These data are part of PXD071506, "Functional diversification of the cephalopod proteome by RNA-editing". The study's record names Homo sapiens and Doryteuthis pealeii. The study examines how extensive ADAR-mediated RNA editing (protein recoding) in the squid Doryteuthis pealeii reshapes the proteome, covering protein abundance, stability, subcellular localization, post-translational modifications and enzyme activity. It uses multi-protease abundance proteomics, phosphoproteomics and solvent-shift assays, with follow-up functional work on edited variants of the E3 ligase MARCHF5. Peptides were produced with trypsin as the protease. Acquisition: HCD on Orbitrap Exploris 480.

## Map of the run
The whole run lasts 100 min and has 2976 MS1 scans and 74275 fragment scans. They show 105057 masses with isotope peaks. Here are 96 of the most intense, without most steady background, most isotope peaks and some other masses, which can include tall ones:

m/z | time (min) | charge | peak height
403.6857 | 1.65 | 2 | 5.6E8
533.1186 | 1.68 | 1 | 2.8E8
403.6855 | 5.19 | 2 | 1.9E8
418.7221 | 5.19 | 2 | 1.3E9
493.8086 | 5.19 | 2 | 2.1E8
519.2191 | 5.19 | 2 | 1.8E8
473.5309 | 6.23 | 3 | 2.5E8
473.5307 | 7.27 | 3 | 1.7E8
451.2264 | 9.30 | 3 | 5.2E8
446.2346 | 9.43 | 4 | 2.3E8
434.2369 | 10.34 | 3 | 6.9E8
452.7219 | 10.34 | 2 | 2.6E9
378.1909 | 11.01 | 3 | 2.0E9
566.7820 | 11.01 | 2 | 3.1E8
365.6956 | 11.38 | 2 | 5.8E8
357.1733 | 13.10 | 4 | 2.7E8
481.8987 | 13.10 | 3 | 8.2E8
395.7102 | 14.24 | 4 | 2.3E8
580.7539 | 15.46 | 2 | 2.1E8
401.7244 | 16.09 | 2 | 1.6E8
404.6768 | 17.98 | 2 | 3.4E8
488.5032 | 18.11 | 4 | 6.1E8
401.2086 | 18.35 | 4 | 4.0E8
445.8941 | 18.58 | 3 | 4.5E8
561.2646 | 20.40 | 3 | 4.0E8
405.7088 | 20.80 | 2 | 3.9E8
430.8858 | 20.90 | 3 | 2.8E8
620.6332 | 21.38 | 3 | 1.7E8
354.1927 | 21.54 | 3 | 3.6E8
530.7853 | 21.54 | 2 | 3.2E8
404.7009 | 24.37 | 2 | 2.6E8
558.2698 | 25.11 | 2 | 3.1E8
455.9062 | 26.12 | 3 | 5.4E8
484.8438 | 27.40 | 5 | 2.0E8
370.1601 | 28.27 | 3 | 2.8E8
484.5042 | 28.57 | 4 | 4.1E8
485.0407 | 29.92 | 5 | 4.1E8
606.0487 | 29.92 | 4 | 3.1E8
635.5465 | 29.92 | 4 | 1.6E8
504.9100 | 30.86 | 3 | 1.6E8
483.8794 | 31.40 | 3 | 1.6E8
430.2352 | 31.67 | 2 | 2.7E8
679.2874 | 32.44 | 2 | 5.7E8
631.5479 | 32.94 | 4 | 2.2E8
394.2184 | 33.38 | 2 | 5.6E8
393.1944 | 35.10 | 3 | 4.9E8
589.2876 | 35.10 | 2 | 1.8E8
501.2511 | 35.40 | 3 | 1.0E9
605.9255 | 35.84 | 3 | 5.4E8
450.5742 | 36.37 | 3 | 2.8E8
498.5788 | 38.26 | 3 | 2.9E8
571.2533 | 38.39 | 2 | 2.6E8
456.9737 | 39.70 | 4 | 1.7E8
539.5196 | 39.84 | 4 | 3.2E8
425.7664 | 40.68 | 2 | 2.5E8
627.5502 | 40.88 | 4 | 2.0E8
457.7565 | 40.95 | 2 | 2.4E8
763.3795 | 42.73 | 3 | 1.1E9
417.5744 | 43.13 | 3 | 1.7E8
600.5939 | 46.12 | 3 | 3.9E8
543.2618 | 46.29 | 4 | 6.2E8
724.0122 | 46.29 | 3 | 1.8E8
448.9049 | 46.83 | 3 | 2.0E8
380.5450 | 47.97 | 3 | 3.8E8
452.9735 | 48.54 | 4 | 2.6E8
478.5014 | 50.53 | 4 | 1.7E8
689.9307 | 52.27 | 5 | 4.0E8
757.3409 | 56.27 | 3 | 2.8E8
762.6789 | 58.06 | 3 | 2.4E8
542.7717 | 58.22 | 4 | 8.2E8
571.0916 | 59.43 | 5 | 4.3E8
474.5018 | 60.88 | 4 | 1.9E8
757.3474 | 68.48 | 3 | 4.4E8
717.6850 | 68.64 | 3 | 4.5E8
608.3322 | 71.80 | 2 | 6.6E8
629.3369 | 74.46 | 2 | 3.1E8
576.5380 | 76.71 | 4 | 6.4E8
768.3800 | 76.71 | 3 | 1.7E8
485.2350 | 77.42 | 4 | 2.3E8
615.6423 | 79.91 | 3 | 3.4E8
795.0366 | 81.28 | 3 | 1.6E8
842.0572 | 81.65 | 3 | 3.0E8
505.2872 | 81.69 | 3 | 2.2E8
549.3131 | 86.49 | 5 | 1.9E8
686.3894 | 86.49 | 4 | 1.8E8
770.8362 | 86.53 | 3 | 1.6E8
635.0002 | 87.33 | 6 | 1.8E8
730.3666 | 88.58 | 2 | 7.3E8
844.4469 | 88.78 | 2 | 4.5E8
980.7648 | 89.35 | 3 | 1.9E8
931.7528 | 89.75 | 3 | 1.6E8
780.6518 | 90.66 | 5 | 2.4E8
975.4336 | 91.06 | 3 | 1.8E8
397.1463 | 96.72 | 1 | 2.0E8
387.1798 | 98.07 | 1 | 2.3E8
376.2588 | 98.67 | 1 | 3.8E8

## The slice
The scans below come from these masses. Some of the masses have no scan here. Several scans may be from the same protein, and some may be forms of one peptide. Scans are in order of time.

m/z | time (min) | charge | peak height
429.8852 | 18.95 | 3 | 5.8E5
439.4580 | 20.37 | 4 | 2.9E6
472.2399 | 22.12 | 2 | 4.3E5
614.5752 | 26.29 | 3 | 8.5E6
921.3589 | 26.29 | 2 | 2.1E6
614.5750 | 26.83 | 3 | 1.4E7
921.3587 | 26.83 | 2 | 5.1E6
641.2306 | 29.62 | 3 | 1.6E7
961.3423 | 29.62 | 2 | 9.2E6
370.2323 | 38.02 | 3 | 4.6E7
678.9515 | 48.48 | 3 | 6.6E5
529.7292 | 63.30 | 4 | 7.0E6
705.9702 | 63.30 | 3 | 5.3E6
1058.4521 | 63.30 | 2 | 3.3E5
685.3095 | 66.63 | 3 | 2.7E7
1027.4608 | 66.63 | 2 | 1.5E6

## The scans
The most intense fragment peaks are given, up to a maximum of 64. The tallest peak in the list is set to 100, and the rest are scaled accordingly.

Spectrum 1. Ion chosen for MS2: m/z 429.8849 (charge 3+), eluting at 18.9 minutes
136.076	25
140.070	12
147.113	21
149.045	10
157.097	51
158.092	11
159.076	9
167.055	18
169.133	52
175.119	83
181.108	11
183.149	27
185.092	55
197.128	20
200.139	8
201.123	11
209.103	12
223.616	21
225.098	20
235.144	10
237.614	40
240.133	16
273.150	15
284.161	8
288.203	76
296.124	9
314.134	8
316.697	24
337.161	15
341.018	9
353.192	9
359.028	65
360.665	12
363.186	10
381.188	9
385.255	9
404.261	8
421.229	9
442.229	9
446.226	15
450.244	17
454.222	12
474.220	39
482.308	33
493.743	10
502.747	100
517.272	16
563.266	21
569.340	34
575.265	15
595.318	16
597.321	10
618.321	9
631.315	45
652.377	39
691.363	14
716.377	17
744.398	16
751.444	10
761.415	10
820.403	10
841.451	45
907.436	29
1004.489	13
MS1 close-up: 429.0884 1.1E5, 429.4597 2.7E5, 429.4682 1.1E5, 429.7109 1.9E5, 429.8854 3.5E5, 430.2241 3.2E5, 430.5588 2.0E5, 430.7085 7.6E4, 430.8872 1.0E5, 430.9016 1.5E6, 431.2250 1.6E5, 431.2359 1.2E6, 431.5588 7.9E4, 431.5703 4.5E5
Shortlist:
1. SPVPSEKAESEK, 0.99
Peak identities: y9²⁺ = 502.747, b2 = 185.092, a2 = 157.097, y4-H2O²⁺ = 237.614, y4-H2O = 474.220, y8 = 907.436, y5 = 563.266, y1 = 147.113, y6 = 691.363, y9 = 1004.489, y8²⁺ = 454.222, y7 = 820.403, y3 = 363.186, y9-H2O²⁺ = 493.743, PSEK internal = 442.229, PSE-H2O internal = 296.124, b3 = 284.161, PSE internal = 314.134

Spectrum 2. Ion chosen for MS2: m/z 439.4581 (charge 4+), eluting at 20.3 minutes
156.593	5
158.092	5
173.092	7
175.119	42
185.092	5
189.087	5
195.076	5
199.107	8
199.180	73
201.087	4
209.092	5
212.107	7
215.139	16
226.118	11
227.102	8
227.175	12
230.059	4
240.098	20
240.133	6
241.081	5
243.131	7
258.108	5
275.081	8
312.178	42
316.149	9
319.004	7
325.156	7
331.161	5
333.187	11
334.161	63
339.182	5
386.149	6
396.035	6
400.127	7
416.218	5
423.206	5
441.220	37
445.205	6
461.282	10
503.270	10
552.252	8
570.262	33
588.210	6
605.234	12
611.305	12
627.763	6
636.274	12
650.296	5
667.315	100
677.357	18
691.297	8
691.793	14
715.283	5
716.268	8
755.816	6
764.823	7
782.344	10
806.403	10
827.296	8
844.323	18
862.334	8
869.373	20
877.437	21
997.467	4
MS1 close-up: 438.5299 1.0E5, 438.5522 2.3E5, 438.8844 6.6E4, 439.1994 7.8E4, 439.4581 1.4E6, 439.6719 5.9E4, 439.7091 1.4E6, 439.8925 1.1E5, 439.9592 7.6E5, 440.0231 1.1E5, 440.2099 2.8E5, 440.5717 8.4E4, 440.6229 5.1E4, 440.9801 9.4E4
Shortlist:
1. SPVPS[+79.9663]EKAAESEKSAR isolated at M+2, 0.45
2. S[+79.9663]PVPSEKAAESEKSAR isolated at M+2, 0.30
3. something unlisted, 0.25
The site of the modification is ambiguous.
Peak identities, assuming the first: y1 = 175.119, y8 = 877.437, y6 = 677.357, y3 = 333.187, y7 = 806.403, y4 = 461.282, y6²⁺ = 339.182, b2 = 185.092, y1-NH3 = 158.092

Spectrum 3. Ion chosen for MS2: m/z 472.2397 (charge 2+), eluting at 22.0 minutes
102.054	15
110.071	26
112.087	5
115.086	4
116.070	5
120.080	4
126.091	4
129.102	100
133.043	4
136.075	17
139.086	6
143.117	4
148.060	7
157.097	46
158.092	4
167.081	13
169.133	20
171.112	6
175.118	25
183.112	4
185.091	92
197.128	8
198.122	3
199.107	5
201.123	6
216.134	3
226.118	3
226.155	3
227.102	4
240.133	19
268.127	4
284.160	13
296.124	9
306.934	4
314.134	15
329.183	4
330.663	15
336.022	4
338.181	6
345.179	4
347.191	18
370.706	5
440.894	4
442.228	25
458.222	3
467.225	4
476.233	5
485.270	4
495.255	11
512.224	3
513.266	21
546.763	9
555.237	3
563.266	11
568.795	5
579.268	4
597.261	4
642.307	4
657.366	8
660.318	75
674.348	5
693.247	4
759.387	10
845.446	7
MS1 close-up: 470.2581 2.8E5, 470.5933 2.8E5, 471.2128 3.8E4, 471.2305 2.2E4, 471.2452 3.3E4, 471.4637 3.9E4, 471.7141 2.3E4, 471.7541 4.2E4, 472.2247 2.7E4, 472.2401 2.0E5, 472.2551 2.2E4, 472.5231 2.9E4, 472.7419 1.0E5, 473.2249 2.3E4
Compared with scan 1, the neutral mass is about 344.17 Da lighter. The peaks in common include scan 1's b2 and b3. Shifted by that mass, divided by the ion's charge: that scan's y6 to 347.191 (y3 here), y7 to 476.233 (y4 here), y8 to 563.266 (y5 here), y9 to 660.318 (y6 here), y9²⁺ to 330.663 (y6²⁺ here).
Shortlist:
1. SPVPSEKAE, 0.99
Peak identities: b2 = 185.091, y6 = 660.318, a2 = 157.097, PSEK internal = 442.228, PSEKA internal = 513.266, PV-CO internal = 169.133, y3 = 347.191, y6²⁺ = 330.663, PSE internal = 314.134, imm E = 102.054, b3 = 284.160, b2-H2O = 167.081, y5 = 563.266, y7 = 759.387, PSE-H2O internal = 296.124, PV internal = 197.128, y1 = 148.060, y4 = 476.233, y6-H2O = 642.307, SEK internal = 345.179, y3-H2O = 329.183, y4-H2O = 458.222

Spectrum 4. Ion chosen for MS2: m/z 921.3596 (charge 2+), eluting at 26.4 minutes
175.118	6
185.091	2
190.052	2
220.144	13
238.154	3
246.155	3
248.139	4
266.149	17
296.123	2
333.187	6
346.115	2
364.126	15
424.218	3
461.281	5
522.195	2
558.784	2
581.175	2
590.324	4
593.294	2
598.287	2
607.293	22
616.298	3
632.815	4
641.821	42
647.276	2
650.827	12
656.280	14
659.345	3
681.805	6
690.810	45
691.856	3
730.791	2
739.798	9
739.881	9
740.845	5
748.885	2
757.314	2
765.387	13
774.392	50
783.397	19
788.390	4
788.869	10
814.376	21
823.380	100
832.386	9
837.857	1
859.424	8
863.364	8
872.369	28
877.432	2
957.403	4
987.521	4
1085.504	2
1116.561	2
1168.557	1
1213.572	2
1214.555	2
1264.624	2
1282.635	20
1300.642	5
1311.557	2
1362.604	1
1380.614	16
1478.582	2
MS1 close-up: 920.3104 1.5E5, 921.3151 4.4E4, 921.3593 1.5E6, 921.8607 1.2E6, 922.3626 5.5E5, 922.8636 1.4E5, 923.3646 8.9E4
Shortlist:
1. S[+79.9663]PVPS[+79.9663]EKAES[+79.9663]EKSAR, 0.99
Peak identities: y12-H3PO4²⁺ = 690.810, parent-H3PO4²⁺ = 872.369, b3-H3PO4 = 266.149, y12-H3PO4 = 1380.614, b3 = 364.126, y14-H3PO4²⁺ = 788.869, y12²⁺ = 739.798, y8-H3PO4 = 859.424, y3 = 333.187, y1 = 175.118, y4 = 461.281, y8 = 957.403, y7-H3PO4 = 788.390, y5 = 590.324, y9-H3PO4 = 987.521, y6-H3PO4 = 659.345, y2 = 246.155, y12 = 1478.582, y9 = 1085.504, b3-H2O = 346.115, y10-H3PO4 = 1116.561, y12-H2O²⁺ = 730.791, y10-H3PO4²⁺ = 558.784, PS[+79.9663]EK internal = 522.195, y14²⁺ = 837.857

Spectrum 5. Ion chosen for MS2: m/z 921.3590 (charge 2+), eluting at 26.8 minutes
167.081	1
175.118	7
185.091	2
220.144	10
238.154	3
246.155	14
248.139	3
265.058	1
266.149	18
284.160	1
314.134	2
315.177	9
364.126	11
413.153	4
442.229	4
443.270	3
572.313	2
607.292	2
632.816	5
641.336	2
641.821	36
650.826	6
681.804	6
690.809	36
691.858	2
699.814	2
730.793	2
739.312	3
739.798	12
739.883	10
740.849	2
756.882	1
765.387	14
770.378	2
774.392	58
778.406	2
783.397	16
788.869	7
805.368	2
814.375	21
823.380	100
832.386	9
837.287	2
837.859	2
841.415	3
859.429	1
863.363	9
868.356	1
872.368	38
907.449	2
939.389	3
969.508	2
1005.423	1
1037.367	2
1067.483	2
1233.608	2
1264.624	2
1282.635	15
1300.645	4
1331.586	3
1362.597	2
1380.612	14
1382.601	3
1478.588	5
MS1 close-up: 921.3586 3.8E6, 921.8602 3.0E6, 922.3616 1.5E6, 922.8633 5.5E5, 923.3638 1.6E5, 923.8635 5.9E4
Same precursor as scan 4 and at about the same time. A modification may sit on another residue here, which would move the fragments between the two sites. Recurring here: scan 4's b3, y1, y2, y12, y12²⁺ and y14²⁺.
Shortlist:
1. S[+79.9663]PVPSEKAES[+79.9663]EKS[+79.9663]AR, 0.99
Peak identities: parent-H3PO4²⁺ = 872.368, y12-H3PO4²⁺ = 690.809, b3-H3PO4 = 266.149, y2 = 246.155, y12-H3PO4 = 1380.612, y12²⁺ = 739.798, b3 = 364.126, y3-H3PO4 = 315.177, y14-H3PO4²⁺ = 788.869, y1 = 175.118, y12 = 1478.588, PSEK internal = 442.229, y3 = 413.153, y8-H3PO4 = 939.389, y4-H3PO4 = 443.270, b12-H3PO4 = 1331.586, y6-H3PO4 = 739.312, y12-H2O²⁺ = 730.793, y14²⁺ = 837.859, y9-H3PO4 = 1067.483, PSE internal = 314.134, y5-H3PO4 = 572.313, b9-H3PO4 = 907.449, b8-H3PO4 = 778.406, y6 = 837.287, y8 = 1037.367, b2 = 265.058, b2-H3PO4 = 167.081, y7-H3PO4 = 868.356, b9 = 1005.423, VPS internal = 284.160

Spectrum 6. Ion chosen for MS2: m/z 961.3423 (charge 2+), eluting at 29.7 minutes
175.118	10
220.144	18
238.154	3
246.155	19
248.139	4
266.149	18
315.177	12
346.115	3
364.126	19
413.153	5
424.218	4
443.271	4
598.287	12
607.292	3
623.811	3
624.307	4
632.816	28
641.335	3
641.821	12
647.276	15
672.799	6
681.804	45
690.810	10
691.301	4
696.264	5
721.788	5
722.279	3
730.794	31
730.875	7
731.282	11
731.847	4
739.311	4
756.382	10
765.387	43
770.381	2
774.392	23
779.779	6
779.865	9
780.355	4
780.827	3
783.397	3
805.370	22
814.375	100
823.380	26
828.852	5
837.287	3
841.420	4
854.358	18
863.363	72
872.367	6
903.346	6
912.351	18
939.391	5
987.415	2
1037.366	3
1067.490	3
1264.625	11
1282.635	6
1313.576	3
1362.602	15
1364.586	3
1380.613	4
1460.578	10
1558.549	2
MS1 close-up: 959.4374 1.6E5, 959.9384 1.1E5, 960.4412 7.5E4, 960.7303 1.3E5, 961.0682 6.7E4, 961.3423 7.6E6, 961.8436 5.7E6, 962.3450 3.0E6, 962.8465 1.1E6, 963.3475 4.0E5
Relative to scan 4, the neutral mass is about 79.97 Da heavier. The peaks in common include that scan's b3, y1 and y2. Shifted by that mass, divided by the ion's charge: scan 4's y3 to 413.153, y8 to 1037.366, y12 to 1558.549, y12²⁺ to 779.779.
Shortlist:
1. S[+79.9663]PVPS[+79.9663]EKAES[+79.9663]EKS[+79.9663]AR, 0.99
Peak identities: y12-H3PO4²⁺ = 730.794, b3 = 364.126, y2 = 246.155, parent-H3PO4²⁺ = 912.351, b3-H3PO4 = 266.149, y3-H3PO4 = 315.177, y12-H3PO4 = 1460.578, y1 = 175.118, y12²⁺ = 779.779, y14-H3PO4²⁺ = 828.852, y8-H3PO4 = 939.391, y3 = 413.153, y6-H3PO4 = 739.311, y4-H3PO4 = 443.271, y9-H3PO4 = 1067.490, y8 = 1037.366, y6 = 837.287, b3-H2O = 346.115, y12 = 1558.549, b9-H3PO4 = 987.415

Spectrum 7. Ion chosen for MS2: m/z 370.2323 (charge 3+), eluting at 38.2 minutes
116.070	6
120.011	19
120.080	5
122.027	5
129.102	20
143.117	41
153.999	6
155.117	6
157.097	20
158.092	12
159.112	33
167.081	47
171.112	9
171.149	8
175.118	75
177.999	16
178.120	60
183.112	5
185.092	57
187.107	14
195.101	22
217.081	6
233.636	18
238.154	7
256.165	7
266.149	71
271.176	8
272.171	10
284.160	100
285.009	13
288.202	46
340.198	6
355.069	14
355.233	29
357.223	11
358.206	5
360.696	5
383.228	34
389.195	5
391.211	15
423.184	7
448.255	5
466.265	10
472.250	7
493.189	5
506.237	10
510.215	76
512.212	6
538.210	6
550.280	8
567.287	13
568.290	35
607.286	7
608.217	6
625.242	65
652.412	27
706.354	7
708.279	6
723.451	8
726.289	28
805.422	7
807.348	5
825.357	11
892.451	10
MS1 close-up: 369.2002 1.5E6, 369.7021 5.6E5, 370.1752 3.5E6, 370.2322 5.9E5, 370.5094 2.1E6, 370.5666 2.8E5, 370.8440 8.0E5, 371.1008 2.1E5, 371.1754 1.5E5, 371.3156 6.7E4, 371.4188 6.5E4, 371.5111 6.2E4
Shortlist: unknown

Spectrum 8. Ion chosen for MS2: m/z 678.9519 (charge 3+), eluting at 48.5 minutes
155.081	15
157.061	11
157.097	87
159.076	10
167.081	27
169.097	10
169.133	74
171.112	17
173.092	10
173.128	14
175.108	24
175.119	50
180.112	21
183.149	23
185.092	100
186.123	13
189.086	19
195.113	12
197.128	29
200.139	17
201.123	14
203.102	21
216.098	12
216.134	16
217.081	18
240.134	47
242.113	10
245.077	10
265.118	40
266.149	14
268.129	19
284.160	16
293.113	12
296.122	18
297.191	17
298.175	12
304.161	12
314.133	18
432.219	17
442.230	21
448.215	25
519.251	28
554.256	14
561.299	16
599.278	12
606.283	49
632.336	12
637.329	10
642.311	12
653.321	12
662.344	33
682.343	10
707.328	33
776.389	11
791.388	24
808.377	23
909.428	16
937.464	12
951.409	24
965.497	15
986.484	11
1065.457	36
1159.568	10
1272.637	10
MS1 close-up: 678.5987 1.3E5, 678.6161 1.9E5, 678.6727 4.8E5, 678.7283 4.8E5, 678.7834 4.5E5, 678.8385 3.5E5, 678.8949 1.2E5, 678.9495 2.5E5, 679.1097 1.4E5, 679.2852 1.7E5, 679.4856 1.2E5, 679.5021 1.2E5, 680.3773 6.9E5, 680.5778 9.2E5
Shortlist:
1. PGSS[+79.9663]DEGITTTTTTSSQER, 0.45
2. PGSSDEGIT[+79.9663]TTTTTSSQER, 0.25
3. PGSSDEGITT[+79.9663]TTTTSSQER, 0.10
4. PGSSDEGITTT[+79.9663]TTTSSQER, 0.05
The site of the modification is ambiguous.
Peak identities, assuming the first: y1 = 175.119, y5 = 606.283, y6 = 707.328, y4 = 519.251, y7 = 808.377, y3 = 432.219, y8 = 909.428, b2 = 155.081, y2 = 304.161, b3 = 242.113

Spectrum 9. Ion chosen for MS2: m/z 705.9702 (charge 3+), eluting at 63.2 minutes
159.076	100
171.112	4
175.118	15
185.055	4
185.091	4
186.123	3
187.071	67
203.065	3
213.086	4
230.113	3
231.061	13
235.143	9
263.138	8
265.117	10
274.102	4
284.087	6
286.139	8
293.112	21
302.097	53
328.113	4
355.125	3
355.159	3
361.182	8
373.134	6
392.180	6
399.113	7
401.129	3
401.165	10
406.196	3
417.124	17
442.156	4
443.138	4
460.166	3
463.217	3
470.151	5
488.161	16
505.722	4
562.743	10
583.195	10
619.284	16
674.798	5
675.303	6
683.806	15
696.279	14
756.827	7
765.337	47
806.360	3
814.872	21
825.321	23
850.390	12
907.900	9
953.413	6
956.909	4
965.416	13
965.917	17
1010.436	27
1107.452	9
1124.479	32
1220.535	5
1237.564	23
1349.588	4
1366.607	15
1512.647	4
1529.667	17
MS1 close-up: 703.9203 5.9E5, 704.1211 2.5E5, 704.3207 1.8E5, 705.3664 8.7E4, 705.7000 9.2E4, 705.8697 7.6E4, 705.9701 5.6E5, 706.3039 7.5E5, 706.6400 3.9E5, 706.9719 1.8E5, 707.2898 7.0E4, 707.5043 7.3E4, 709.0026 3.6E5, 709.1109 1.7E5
Shortlist:
1. DADDAVYELNGKELC[+119.0041]GER, 0.90
Peak identities: a2 = 159.076, b2 = 187.071, b3 = 302.097, y12²⁺ = 765.337, y9 = 1124.479, y8 = 1010.436, y10 = 1237.564, y6 = 825.321, y13²⁺ = 814.872, YE internal = 293.112, y16²⁺ isotope = 965.917, y12 = 1529.667, b4 = 417.124, b5 = 488.161, y10²⁺ = 619.284, y1 = 175.118, y11 = 1366.607, y11²⁺ = 683.806, y5 = 696.279, DD internal = 231.061, y16²⁺ = 965.416, y14²⁺ = 850.390, YE-CO internal = 265.117, y4 = 583.195, y9²⁺ = 562.743, DDAV internal = 401.165, VY-CO internal = 235.143, y9-NH3 = 1107.452, y15²⁺ = 907.900, y3 = 361.182, VY internal = 263.138, DAV internal = 286.139, b4-H2O = 399.113, y12-NH3²⁺ = 756.827, VYE internal = 392.180, y7 = 953.413, b3-H2O = 284.087, y11-H2O²⁺ isotope = 675.303, ADDA internal = 373.134, y11-H2O²⁺ = 674.798, y10-NH3 = 1220.535, b5-H2O = 470.151, AV internal = 171.112, y8²⁺ = 505.722, a3 = 274.102, y11-NH3 = 1349.588, y12-NH3 = 1512.647, y16-NH3²⁺ = 956.909, GK internal = 186.123, YEL internal = 406.196, y13-NH3²⁺ = 806.360, a5 = 460.166, DD-CO internal = 203.065, AVYE internal = 463.217

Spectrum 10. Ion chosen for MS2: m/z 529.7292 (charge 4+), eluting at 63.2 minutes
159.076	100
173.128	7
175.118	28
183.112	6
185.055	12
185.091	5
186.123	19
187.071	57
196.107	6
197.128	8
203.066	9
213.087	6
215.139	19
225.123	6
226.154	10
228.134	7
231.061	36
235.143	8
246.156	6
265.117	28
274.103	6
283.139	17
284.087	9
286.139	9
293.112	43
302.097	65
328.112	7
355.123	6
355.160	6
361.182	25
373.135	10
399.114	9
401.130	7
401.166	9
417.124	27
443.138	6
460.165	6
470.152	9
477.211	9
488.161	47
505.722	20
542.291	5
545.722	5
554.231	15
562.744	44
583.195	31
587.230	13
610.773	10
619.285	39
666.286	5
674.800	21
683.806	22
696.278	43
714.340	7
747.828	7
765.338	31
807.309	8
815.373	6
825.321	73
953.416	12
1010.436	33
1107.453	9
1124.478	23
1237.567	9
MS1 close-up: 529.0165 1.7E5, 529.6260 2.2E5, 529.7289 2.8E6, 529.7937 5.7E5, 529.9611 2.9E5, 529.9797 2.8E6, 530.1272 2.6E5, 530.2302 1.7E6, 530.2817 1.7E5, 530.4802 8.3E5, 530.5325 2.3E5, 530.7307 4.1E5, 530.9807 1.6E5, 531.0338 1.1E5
Same neutral mass as scan 9, in a different charge state and at about the same time. The peaks in common include scan 9's y8, y8²⁺, y9, y9²⁺, y10, y10²⁺, y11²⁺ and y12²⁺.
Shortlist:
1. DADDAVYELNGKELC[+119.0041]GER, 0.90
Peak identities: a2 = 159.076, y6 = 825.321, b3 = 302.097, b2 = 187.071, b5 = 488.161, y9²⁺ = 562.744, YE internal = 293.112, y5 = 696.278, y10²⁺ = 619.285, DD internal = 231.061, y8 = 1010.436, y4 = 583.195, y12²⁺ = 765.338, y1 = 175.118, YE-CO internal = 265.117, b4 = 417.124, y3 = 361.182, y9 = 1124.478, y11²⁺ = 683.806, y11-H2O²⁺ = 674.800, y8²⁺ = 505.722, GK internal = 186.123, y9-NH3²⁺ = 554.231, b6 = 587.230, y7 = 953.416, ADDA internal = 373.135, y10-NH3²⁺ = 610.773, y9-NH3 = 1107.453, DAV internal = 286.139, y7²⁺ = 477.211, b4-H2O = 399.114, DDAV internal = 401.166, DD-CO internal = 203.066, b5-H2O = 470.152, y10 = 1237.567, b3-H2O = 284.087, y6-H2O = 807.309, LN internal = 228.134, a3 = 274.103, a5 = 460.165

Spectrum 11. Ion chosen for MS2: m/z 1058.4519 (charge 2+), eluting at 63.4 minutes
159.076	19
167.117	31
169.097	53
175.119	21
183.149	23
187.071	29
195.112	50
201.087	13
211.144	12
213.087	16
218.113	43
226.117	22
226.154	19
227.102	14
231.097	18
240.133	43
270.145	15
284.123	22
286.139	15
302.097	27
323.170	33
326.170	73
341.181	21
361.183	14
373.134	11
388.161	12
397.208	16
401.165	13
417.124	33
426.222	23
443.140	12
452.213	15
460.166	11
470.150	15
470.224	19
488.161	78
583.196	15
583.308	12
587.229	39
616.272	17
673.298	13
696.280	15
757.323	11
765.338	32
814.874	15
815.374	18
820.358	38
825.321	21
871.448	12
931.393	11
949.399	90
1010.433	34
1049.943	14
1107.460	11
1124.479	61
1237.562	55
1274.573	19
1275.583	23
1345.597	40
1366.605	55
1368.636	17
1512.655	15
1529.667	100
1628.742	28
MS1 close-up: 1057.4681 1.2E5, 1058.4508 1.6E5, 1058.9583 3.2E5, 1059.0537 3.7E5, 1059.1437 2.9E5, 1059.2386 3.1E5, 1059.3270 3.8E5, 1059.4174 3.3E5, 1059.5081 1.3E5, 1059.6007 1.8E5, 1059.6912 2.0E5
The same neutral mass as scan 9, in a different charge state and at about the same time. Shared peaks include scan 9's y6, y8, y9, y10, y11, y12, y12²⁺ and y13²⁺.
Shortlist:
1. DADDAVYELNGKELC[+119.0041]GER, 0.90
Peak identities: y12 = 1529.667, b5 = 488.161, y9 = 1124.479, y10 = 1237.562, y11 = 1366.605, b6 = 587.229, y8 = 1010.433, b4 = 417.124, y12²⁺ = 765.338, b2 = 187.071, y13 = 1628.742, b3 = 302.097, y1 = 175.119, y6 = 825.321, a2 = 159.076, y13²⁺ isotope = 815.374, DAV internal = 286.139, y5 = 696.280, y13²⁺ = 814.874, y4 = 583.196, b5-H2O = 470.150, parent-NH3²⁺ = 1049.943, y3 = 361.183, DDAV internal = 401.165, y9-NH3 = 1107.460, a5 = 460.166, ADDA internal = 373.134

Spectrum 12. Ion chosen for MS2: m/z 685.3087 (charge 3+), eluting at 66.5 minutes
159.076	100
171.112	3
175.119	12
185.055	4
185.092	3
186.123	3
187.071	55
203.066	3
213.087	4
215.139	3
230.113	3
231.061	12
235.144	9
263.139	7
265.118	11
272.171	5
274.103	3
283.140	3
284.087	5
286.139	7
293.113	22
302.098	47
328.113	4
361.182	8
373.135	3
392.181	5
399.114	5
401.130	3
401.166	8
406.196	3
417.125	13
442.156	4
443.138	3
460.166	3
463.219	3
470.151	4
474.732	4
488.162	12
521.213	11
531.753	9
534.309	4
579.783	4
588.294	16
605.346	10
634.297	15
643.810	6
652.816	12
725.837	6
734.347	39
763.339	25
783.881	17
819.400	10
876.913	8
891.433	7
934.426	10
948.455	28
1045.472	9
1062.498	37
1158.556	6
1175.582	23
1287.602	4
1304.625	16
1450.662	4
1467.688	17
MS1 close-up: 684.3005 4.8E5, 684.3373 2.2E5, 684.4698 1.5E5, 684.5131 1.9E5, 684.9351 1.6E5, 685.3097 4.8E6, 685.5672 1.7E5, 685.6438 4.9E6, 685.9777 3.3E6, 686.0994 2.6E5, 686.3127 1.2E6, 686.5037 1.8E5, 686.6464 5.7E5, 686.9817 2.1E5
Compared with scan 10, this peptide measures about 61.98 Da lighter. Shared peaks include that scan's b2, b3, b4, b5, y1 and y3. Moved by the same mass: that scan's y4 to 521.213, y5 to 634.297, y6 to 763.339, y7 to 891.433, y8 to 948.455.
Shortlist:
1. DADDAVYELNGKELC[+57.0215]GER, 0.99
Peak identities: a2 = 159.076, b2 = 187.071, b3 = 302.098, y12²⁺ = 734.347, y9 = 1062.498, y8 = 948.455, y6 = 763.339, y10 = 1175.582, YE internal = 293.113, y12 = 1467.688, y13²⁺ = 783.881, y10²⁺ = 588.294, y11 = 1304.625, y5 = 634.297, b4 = 417.125, y1 = 175.119, b5 = 488.162, y11²⁺ = 652.816, DD internal = 231.061, y4 = 521.213, YE-CO internal = 265.118, y14²⁺ = 819.400, y16²⁺ = 934.426, y9²⁺ = 531.753, y9-NH3 = 1045.472, VY-CO internal = 235.144, DDAV internal = 401.166, y15²⁺ = 876.913, y3 = 361.182, VY internal = 263.139, DAV internal = 286.139, y7 = 891.433, y10-NH3 = 1158.556, y12-NH3²⁺ = 725.837, y11-H2O²⁺ = 643.810, b4-H2O = 399.114, b3-H2O = 284.087, VYE internal = 392.181, y11-NH3 = 1287.602, b5-H2O = 470.151, y12-NH3 = 1450.662, y8²⁺ = 474.732, y10-NH3²⁺ = 579.783, a3 = 274.103, ADDA internal = 373.135, YEL internal = 406.196, GK internal = 186.123, DD-CO internal = 203.066, a5 = 460.166, AV internal = 171.112, AVYE internal = 463.219

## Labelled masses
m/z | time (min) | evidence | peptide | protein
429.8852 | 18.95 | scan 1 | SPVPSEKAESEK | NF220
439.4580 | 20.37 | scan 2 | SPVPS[+79.9663]EKAAESEKSAR isolated at M+2 (only a guess) | NF220, if the peptide is right
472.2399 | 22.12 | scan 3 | SPVPSEKAE | NF220
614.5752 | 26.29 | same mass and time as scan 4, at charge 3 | S[+79.9663]PVPS[+79.9663]EKAES[+79.9663]EKSAR | NF220
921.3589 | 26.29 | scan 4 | S[+79.9663]PVPS[+79.9663]EKAES[+79.9663]EKSAR | NF220
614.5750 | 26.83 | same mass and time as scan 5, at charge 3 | S[+79.9663]PVPSEKAES[+79.9663]EKS[+79.9663]AR | NF220
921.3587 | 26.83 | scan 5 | S[+79.9663]PVPSEKAES[+79.9663]EKS[+79.9663]AR | NF220
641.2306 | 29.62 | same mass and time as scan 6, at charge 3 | S[+79.9663]PVPS[+79.9663]EKAES[+79.9663]EKS[+79.9663]AR | NF220
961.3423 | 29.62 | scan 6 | S[+79.9663]PVPS[+79.9663]EKAES[+79.9663]EKS[+79.9663]AR | NF220
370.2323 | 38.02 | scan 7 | unknown | -
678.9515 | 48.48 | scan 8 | PGSS[+79.9663]DEGITTTTTTSSQER (site uncertain) | NF220
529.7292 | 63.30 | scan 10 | DADDAVYELNGKELC[+119.0041]GER | SRSF6
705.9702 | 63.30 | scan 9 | DADDAVYELNGKELC[+119.0041]GER | SRSF6
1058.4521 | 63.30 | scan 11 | DADDAVYELNGKELC[+119.0041]GER | SRSF6
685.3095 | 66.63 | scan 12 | DADDAVYELNGKELC[+57.0215]GER | SRSF6
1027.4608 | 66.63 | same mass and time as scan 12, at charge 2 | DADDAVYELNGKELC[+57.0215]GER | SRSF6

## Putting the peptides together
- Scans 1, 3, 4, 5, 6 and 8: 4 peptides of Neurofilament protein (NF220, Q25388, Doryteuthis pealeii). These scans cover residues 921-935 and 1168-1186 of its 1200 residues. Scan 2 may belong here too.